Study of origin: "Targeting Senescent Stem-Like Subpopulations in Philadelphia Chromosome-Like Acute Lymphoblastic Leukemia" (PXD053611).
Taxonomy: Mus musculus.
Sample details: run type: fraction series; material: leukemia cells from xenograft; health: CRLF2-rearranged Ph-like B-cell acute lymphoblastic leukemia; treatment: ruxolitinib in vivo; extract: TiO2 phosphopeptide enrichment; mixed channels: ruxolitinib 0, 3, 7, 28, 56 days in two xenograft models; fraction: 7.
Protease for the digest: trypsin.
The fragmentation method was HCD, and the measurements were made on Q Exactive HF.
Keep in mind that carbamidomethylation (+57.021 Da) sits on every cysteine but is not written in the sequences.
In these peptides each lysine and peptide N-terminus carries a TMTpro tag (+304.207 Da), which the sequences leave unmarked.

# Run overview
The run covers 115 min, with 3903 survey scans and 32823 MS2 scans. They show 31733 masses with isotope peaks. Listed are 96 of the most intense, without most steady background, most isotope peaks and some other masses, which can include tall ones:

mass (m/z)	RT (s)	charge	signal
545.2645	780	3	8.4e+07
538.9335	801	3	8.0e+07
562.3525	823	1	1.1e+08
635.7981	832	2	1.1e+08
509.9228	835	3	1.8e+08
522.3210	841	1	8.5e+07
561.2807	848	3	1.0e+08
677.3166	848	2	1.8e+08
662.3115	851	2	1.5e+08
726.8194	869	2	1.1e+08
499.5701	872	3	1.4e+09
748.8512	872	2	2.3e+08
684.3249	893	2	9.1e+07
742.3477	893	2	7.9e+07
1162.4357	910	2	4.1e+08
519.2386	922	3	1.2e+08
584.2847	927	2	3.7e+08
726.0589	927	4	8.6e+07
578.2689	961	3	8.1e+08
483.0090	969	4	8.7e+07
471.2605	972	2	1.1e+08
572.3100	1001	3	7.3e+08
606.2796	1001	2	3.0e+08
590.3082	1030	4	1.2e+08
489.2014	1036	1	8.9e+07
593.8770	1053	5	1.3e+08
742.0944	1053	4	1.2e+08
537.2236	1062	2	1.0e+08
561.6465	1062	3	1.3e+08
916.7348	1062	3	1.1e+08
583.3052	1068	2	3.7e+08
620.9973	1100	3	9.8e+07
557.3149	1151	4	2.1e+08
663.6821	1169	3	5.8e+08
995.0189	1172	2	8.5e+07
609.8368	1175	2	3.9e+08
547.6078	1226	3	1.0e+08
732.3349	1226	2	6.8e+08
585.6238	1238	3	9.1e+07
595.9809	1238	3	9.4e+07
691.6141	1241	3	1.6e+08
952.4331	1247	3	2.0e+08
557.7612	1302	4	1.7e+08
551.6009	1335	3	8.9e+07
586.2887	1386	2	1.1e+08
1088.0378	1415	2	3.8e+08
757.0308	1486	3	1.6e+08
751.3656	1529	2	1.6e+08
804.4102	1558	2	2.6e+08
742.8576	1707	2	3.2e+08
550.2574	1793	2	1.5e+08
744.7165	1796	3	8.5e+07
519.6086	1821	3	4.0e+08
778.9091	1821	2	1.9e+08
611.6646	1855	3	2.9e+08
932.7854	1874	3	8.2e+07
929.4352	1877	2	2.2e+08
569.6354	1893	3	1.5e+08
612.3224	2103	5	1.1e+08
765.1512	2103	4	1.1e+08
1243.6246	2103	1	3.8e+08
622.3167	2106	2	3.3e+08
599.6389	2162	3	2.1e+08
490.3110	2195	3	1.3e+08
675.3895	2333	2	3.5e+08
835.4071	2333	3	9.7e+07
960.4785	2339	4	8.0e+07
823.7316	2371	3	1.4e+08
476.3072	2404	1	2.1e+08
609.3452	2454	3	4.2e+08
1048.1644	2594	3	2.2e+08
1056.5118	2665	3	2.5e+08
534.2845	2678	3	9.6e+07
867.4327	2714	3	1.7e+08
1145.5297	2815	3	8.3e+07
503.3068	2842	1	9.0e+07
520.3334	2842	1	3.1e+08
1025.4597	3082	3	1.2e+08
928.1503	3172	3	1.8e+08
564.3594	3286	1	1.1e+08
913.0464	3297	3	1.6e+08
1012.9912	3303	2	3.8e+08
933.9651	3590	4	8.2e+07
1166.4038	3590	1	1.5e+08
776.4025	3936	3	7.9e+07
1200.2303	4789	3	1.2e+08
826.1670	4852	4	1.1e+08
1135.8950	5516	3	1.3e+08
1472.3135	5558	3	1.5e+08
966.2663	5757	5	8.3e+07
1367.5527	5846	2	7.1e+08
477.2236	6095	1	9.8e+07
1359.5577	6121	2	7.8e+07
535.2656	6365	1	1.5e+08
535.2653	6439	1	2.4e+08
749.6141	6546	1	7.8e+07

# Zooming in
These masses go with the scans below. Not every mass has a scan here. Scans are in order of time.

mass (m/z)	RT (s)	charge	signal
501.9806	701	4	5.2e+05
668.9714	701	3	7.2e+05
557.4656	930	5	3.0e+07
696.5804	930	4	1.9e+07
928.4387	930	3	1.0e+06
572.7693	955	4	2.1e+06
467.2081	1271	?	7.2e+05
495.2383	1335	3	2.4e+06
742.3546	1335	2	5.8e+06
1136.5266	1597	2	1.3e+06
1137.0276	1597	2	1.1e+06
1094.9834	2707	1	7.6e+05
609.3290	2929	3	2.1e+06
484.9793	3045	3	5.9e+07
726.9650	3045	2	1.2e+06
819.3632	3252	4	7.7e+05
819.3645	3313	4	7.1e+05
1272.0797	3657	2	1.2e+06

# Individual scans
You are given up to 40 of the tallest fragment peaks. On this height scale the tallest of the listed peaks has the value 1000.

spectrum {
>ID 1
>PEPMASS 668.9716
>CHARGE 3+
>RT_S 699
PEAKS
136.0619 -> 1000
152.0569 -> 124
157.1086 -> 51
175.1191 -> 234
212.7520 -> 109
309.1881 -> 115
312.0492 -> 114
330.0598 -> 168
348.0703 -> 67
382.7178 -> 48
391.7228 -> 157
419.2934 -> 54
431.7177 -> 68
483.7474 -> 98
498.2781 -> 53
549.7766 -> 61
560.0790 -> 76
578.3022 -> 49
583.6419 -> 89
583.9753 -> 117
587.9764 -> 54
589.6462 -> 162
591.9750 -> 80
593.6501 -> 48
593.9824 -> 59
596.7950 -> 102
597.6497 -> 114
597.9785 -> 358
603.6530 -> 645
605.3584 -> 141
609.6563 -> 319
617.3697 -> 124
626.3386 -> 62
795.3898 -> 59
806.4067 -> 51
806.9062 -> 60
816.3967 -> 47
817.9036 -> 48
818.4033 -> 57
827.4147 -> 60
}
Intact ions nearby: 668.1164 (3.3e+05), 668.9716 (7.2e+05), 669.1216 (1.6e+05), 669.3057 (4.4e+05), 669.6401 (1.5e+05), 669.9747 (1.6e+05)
Fragment ions: 175.1191 is y1+, 498.2781 is y4+, 626.3386 is y5+, 391.7228 is y6++, 157.1086 is y1-H2O+, 382.7178 is y6-H2O++, 483.7474 is y8-H3PO4++, 596.7950 is y10-H3PO4++, 617.3697 is b3-H3PO4+, 309.1881 is b3-H3PO4++
Call: RSS(+79.97)PES(+79.97)DRQVHSR
Match probability: 85%
Close rivals: RS(+79.97)SPES(+79.97)DRQVHSR (10%)
The fragments leave the site open.

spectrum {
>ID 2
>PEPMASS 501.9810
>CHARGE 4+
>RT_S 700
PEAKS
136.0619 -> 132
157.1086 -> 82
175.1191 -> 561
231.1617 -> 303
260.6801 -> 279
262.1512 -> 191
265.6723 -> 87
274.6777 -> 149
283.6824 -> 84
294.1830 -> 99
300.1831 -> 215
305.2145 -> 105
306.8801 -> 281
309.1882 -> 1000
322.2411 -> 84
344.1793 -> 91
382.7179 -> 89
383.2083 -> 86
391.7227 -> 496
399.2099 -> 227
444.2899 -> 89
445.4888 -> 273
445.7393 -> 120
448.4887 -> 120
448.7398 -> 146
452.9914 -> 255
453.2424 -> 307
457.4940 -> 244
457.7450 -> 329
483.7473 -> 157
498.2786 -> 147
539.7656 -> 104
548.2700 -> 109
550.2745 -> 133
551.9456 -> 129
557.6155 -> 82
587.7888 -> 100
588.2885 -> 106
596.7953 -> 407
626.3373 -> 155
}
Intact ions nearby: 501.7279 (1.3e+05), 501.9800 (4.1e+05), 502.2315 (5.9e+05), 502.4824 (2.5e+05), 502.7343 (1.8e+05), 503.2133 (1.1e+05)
Same neutral mass as scan 1, at another charge and at about the same time. Shared peaks include scan 1's y1+, y4+, y5+ and y6++.
Fragment ions: 175.1191 is y1+, 262.1512 is y2+, 399.2099 is y3+, 498.2786 is y4+, 626.3373 is y5+, 391.7227 is y6++, 231.1617 is b1++, 274.6777 is b2++, 157.1086 is y1-H2O+, 382.7179 is y6-H2O++, 383.2083 is y6-NH3++, 483.7473 is y8-H3PO4++, 548.2700 is y9-H3PO4++, 596.7953 is y10-H3PO4++, 265.6723 is b2-H2O++, 309.1882 is b3-H3PO4++, 305.2145 is whole tag
Call: RSS(+79.97)PES(+79.97)DRQVHSR
Match probability: 95%
Close rivals: RS(+79.97)SPES(+79.97)DRQVHSR (5%)
The fragments leave the site open.

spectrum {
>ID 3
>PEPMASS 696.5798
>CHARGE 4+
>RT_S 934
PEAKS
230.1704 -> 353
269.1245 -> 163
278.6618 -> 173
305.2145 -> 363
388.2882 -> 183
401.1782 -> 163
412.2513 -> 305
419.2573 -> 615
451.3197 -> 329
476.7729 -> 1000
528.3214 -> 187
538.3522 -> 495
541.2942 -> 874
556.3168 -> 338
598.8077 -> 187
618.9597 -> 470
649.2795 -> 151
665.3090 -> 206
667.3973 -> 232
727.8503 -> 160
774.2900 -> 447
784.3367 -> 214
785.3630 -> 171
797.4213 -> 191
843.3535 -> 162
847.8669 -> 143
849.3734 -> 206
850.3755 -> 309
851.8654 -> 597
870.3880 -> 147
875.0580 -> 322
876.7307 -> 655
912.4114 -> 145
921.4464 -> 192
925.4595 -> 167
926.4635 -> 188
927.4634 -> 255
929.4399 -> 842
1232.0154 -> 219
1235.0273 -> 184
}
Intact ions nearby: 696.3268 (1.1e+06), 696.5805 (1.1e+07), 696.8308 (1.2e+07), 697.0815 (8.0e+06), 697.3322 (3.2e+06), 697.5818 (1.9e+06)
Fragment ions: 451.3197 is y1+, 538.3522 is y2+, 667.3973 is y3+, 412.2513 is y4++, 476.7729 is y5++, 541.2942 is y6++, 598.8077 is y7++, 727.8503 is y9++, 785.3630 is y10++, 618.9597 is y12+++, 419.2573 is b1+, 556.3168 is b2+, 278.6618 is b2++, 929.4399 is b6+, 665.3090 is b9++, 851.8654 is b12++, 912.4114 is b6-NH3+, 843.3535 is b12-NH3++, 528.3214 is a2+, 401.1782 is internal DER, 305.2145 is whole tag
Call: NHSGNDERDEEDEERESK
Match probability: 99%

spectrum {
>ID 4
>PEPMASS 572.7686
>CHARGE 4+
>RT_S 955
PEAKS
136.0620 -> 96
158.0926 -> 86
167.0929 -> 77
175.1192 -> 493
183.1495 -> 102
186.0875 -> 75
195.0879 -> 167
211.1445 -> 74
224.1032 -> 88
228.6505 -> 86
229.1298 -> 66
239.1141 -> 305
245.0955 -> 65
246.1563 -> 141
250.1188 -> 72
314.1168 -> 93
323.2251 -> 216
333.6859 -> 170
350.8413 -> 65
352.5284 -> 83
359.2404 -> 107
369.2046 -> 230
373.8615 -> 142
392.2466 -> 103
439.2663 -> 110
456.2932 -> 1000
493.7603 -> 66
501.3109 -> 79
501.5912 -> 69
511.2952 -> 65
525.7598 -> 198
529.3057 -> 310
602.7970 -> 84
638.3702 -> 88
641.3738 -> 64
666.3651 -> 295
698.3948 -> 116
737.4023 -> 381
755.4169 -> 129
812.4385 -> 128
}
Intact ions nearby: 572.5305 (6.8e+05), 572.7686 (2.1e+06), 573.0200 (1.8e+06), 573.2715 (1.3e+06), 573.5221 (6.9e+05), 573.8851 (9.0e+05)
Fragment ions: 175.1192 is y1+, 246.1563 is y2+, 359.2404 is y3+, 456.2932 is y4+, 228.6505 is y4++, 641.3738 is y6+, 698.3948 is y7+, 755.4169 is y8+, 812.4385 is y9+, 392.2466 is b1+, 529.3057 is b2+, 666.3651 is b3+, 333.6859 is b3++, 737.4023 is b4+, 369.2046 is b4++, 158.0926 is y1-NH3+, 229.1298 is y2-NH3+, 439.2663 is y4-NH3+, 511.2952 is b2-H2O+, 525.7598 is b7-H3PO4++, 602.7970 is b9-H3PO4++, 501.3109 is a2+, 638.3702 is a3+, 183.1495 is internal PL-CO, 186.0875 is internal GQ, 211.1445 is internal PL, 245.0955 is internal PM(+15.99)
Call: SHHAPM(+15.99)S(+79.97)PGSSGGGGQPLAR
Match probability: 98%

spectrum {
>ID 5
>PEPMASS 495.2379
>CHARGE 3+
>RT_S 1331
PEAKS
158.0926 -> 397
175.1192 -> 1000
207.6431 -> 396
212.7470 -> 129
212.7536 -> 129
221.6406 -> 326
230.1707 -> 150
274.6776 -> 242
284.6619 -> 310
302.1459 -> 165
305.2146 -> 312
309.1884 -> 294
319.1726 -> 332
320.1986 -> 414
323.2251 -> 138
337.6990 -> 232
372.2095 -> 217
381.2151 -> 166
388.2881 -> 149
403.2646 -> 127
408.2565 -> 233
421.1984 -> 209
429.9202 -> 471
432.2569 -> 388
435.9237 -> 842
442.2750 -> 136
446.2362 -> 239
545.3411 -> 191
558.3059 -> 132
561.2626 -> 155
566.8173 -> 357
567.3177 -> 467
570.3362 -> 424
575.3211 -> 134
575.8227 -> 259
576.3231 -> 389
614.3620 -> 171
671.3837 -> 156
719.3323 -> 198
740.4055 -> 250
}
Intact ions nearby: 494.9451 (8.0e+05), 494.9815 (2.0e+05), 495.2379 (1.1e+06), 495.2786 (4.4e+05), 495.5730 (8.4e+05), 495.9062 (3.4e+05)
Fragment ions: 175.1192 is y1+, 319.1726 is y3+, 432.2569 is y4+, 545.3411 is y5+, 274.6776 is b2++, 158.0926 is y1-NH3+, 302.1459 is y3-NH3+, 614.3620 is y6-H3PO4+, 671.3837 is y7-H3PO4+, 309.1884 is b3-H3PO4++, 337.6990 is b4-H3PO4++, 421.1984 is b5-H3PO4++, 305.2146 is whole tag
Call: SRS(+79.97)GS(+79.97)IIGSR
Match probability: 85%
Close rivals: S(+79.97)RSGS(+79.97)IIGSR (15%)
The fragments leave the site open.

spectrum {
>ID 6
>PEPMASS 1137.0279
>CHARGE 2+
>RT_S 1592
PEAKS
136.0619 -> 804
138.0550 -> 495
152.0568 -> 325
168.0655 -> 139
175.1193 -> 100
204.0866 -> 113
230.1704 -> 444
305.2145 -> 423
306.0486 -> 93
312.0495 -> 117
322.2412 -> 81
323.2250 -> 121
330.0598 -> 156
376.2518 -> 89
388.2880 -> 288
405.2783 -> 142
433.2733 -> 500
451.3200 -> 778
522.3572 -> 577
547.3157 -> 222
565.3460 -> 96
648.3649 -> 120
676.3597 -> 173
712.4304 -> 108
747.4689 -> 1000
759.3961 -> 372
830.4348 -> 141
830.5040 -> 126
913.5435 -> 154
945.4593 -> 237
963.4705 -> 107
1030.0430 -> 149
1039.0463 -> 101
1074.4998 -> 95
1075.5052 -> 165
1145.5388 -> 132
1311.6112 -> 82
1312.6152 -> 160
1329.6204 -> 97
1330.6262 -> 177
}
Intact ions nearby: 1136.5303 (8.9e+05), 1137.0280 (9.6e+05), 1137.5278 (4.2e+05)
Fragment ions: 451.3200 is y1+, 522.3572 is y2+, 747.4689 is y4+, 433.2733 is b1+, 547.3157 is b2+, 676.3597 is b3+, 830.5040 is y5-H3PO4+, 759.3961 is b4-H3PO4+, 830.4348 is b5-H3PO4+, 945.4593 is b6-H3PO4+, 1074.4998 is b7-H3PO4+, 1145.5388 is b8-H3PO4+, 405.2783 is a1+, 648.3649 is a3+, 305.2145 is whole tag, 1075.5052 is b7-H3PO4+ isotope
Call: QNET(+79.97)ADEATT(+79.97)PQAK selected as M+1
Match probability: 95%

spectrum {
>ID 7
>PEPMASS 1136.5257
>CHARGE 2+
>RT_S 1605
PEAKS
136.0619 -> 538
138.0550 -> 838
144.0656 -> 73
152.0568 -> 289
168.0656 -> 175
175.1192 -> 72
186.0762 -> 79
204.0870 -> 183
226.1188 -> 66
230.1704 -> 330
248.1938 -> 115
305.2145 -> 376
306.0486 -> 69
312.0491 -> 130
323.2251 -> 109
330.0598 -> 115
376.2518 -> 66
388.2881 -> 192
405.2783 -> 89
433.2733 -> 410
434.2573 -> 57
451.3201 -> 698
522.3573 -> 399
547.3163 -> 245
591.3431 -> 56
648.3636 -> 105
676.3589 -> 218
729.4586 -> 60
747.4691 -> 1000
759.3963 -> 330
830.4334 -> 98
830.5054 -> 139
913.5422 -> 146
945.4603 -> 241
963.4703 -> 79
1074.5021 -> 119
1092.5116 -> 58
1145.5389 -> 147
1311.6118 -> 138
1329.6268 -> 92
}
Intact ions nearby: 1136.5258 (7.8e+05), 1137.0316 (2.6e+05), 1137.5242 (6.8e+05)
Fragment ions: 451.3201 is y1+, 522.3573 is y2+, 747.4691 is y4+, 433.2733 is b1+, 547.3163 is b2+, 676.3589 is b3+, 729.4586 is y4-H2O+, 830.5054 is y5-H3PO4+, 759.3963 is b4-H3PO4+, 830.4334 is b5-H3PO4+, 945.4603 is b6-H3PO4+, 1074.5021 is b7-H3PO4+, 1145.5389 is b8-H3PO4+, 405.2783 is a1+, 648.3636 is a3+, 226.1188 is internal PQ, 305.2145 is whole tag
Call: QNET(+79.97)ADEATT(+79.97)PQAK
Match probability: 60%
Close rivals: QNETADEAT(+79.97)T(+79.97)PQAK (35%)
The fragments leave the site open.

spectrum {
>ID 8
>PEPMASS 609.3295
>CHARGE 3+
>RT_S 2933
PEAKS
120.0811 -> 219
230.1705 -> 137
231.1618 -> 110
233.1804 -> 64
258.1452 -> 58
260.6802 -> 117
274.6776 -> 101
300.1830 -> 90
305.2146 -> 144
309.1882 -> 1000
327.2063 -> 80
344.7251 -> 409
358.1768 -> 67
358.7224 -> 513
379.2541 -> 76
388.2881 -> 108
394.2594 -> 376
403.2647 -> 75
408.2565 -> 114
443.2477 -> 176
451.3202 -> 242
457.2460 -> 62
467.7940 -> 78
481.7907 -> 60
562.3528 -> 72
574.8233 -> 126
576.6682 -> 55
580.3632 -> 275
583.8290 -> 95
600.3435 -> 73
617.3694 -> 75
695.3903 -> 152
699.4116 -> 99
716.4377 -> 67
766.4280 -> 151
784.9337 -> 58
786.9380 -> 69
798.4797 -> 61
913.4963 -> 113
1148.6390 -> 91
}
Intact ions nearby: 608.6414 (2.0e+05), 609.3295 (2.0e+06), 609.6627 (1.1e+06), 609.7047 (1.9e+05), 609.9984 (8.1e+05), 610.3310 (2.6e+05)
Fragment ions: 451.3202 is y1+, 580.3632 is y2+, 695.3903 is y3+, 766.4280 is y4+, 231.1618 is b1++, 274.6776 is b2++, 358.1768 is b3++, 457.2460 is b5++, 562.3528 is y2-H2O+, 617.3694 is b3-H3PO4+, 309.1882 is b3-H3PO4++, 716.4377 is b4-H3PO4+, 358.7224 is b4-H3PO4++, 408.2565 is b5-H3PO4++, 481.7907 is b6-H3PO4++, 1148.6390 is b8-H3PO4+, 574.8233 is b8-H3PO4++, 576.6682 is prec-H3PO4+++, 913.4963 is prec++, 120.0811 is F immonium, 305.2146 is whole tag
Call: RSS(+79.97)VVFADEK
Match probability: 95%

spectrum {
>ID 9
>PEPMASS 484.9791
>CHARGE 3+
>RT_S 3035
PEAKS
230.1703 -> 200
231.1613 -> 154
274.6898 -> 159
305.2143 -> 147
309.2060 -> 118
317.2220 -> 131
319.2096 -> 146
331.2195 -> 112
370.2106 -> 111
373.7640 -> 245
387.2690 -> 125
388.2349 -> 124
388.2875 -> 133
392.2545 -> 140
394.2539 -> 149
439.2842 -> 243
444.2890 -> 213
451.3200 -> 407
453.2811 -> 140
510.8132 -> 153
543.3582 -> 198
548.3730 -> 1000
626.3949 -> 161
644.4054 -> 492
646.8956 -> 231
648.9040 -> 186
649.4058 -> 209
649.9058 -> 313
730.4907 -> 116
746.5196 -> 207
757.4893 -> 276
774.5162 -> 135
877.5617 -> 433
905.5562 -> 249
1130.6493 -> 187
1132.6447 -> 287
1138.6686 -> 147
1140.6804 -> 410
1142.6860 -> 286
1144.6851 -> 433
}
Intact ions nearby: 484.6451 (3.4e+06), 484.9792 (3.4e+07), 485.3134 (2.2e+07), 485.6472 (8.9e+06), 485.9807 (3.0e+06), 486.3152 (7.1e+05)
Fragment ions: 451.3200 is y1+, 548.3730 is y2+, 274.6898 is y2++, 231.1613 is b1++, 331.2195 is b3++, 774.5162 is b4+, 905.5562 is b5+, 453.2811 is b5++, 388.2349 is y4-NH3++, 543.3582 is b2-NH3+, 644.4054 is b3-NH3+, 757.4893 is b4-NH3+, 746.5196 is a4+, 877.5617 is a5+, 305.2143 is whole tag
Call: RVTIMPK
Match probability: 99%

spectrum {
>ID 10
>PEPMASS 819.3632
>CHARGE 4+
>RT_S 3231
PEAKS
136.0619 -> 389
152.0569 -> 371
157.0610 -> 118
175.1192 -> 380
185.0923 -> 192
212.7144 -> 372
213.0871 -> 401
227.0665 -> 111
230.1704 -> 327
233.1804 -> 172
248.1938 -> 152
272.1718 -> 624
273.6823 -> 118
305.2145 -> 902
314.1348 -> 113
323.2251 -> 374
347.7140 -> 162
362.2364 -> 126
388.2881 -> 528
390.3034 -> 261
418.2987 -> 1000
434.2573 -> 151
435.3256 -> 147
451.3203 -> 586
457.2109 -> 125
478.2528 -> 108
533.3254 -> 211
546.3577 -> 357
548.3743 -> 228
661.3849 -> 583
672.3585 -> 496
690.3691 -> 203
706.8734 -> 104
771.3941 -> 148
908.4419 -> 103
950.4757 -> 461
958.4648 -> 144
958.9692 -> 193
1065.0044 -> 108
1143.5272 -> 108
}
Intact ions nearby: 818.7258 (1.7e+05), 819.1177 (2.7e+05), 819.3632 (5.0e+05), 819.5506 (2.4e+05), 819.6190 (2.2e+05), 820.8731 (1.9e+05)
Fragment ions: 175.1192 is y1+, 272.1718 is y2+, 418.2987 is b1+, 546.3577 is b2+, 661.3849 is b3+, 950.4757 is b6+, 478.2528 is y4-H3PO4+, 672.3585 is y6-H3PO4+, 390.3034 is a1+, 314.1348 is internal PDT, 305.2145 is whole tag
Call: LQDSSDPDTGSEEEVSSRLS(+79.97)PPHS(+79.97)PR selected as M+1
Match probability: 40%
Close rivals: LQDSSDPDTGSEEEVSS(+79.97)RLSPPHS(+79.97)PR selected as M+1 (10%); LQDSSDPDTGSEEEVS(+79.97)SRLSPPHS(+79.97)PR selected as M+1 (10%); LQDSSDPDTGS(+79.97)EEEVSSRLSPPHS(+79.97)PR selected as M+1 (10%)
The fragments leave the site open.

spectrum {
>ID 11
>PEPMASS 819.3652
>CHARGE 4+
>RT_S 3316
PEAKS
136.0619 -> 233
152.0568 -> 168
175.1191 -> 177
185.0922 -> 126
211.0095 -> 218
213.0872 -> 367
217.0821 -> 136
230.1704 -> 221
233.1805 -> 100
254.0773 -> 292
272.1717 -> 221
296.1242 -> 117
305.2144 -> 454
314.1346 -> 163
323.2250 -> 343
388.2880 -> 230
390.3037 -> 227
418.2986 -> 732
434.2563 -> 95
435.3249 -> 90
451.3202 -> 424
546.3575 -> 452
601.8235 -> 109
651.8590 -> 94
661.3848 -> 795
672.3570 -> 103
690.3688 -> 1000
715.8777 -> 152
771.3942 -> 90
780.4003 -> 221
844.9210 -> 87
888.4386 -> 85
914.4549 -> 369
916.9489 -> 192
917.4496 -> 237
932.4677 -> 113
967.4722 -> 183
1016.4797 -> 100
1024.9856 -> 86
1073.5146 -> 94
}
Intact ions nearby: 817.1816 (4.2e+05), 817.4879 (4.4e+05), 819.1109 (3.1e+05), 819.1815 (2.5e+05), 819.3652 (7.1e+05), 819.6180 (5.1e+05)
Fragment ions: 175.1191 is y1+, 272.1717 is y2+, 690.3688 is y6+, 418.2986 is b1+, 546.3575 is b2+, 661.3848 is b3+, 672.3570 is y6-H2O+, 601.8235 is y11-H3PO4++, 715.8777 is y13-H3PO4++, 780.4003 is y14-H3PO4++, 844.9210 is y15-H3PO4++, 888.4386 is y16-H3PO4++, 916.9489 is y17-H3PO4++, 967.4722 is y18-H3PO4++, 1024.9856 is y19-H3PO4++, 1073.5146 is y20-H3PO4++, 932.4677 is b6-H3PO4+, 390.3037 is a1+, 185.0922 is internal SP, 213.0872 is internal DP, 217.0821 is internal DT, 296.1242 is internal PDT-H2O, 314.1346 is internal PDT, 305.2144 is whole tag, 917.4496 is y17-H3PO4++ isotope
Call: LQDS(+79.97)SDPDTGSEEEVSSRLS(+79.97)PPHSPR selected as M+1
Match probability: 45%
Close rivals: LQDSS(+79.97)DPDTGSEEEVSSRLS(+79.97)PPHSPR selected as M+1 (35%); LQDS(+79.97)SDPDTGSEEEVSS(+79.97)RLSPPHSPR selected as M+1 (5%)
The fragments leave the site open.

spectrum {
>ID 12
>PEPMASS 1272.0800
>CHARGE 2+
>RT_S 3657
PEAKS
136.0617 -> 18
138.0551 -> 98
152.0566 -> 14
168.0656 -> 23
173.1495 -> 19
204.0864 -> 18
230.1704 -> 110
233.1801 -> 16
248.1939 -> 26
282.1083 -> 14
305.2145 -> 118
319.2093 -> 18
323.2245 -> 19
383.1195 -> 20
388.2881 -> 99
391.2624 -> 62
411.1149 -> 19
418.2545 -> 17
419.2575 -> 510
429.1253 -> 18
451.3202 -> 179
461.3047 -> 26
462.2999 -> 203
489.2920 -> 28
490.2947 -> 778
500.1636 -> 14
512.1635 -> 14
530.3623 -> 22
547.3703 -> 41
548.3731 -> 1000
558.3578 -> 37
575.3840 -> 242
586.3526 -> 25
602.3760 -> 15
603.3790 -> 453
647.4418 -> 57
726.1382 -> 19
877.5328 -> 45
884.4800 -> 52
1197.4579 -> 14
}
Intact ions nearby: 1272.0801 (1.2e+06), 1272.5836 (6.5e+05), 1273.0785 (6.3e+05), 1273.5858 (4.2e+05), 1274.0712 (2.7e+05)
Fragment ions: 451.3202 is y1+, 548.3731 is y2+, 647.4418 is y3+, 877.5328 is y5+, 419.2575 is b1+, 490.2947 is b2+, 603.3790 is b3+, 530.3623 is y2-H2O+, 586.3526 is b3-NH3+, 884.4800 is b6-H3PO4+, 391.2624 is a1+, 462.2999 is a2+, 575.3840 is a3+, 305.2145 is whole tag
Call: NAIPS(+79.97)DSEADS(+79.97)DTEVPK
Match probability: 60%
Close rivals: NAIPS(+79.97)DS(+79.97)EADSDTEVPK (25%); NAIPSDS(+79.97)EADS(+79.97)DTEVPK (15%)
The fragments leave the site open.

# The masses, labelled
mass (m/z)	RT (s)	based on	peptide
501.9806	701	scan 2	RSS(+79.97)PES(+79.97)DRQVHSR (site uncertain)
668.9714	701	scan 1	RSS(+79.97)PES(+79.97)DRQVHSR (site uncertain)
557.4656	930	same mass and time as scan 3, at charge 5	NHSGNDERDEEDEERESK
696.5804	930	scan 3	NHSGNDERDEEDEERESK
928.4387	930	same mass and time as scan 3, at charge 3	NHSGNDERDEEDEERESK
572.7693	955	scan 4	SHHAPM(+15.99)S(+79.97)PGSSGGGGQPLAR
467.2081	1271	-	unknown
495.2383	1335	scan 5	SRS(+79.97)GS(+79.97)IIGSR (site uncertain)
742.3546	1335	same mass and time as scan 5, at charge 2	SRS(+79.97)GS(+79.97)IIGSR (site uncertain)
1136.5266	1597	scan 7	QNET(+79.97)ADEATT(+79.97)PQAK (site uncertain)
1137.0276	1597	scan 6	QNET(+79.97)ADEATT(+79.97)PQAK selected as M+1
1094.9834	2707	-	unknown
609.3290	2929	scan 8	RSS(+79.97)VVFADEK
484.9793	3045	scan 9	RVTIMPK
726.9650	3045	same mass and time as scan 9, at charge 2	RVTIMPK
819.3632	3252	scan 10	LQDSSDPDTGSEEEVSSRLS(+79.97)PPHS(+79.97)PR selected as M+1 (only a guess)
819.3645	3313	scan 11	LQDS(+79.97)SDPDTGSEEEVSSRLS(+79.97)PPHSPR selected as M+1 (site uncertain)
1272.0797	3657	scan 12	NAIPS(+79.97)DSEADS(+79.97)DTEVPK (site uncertain)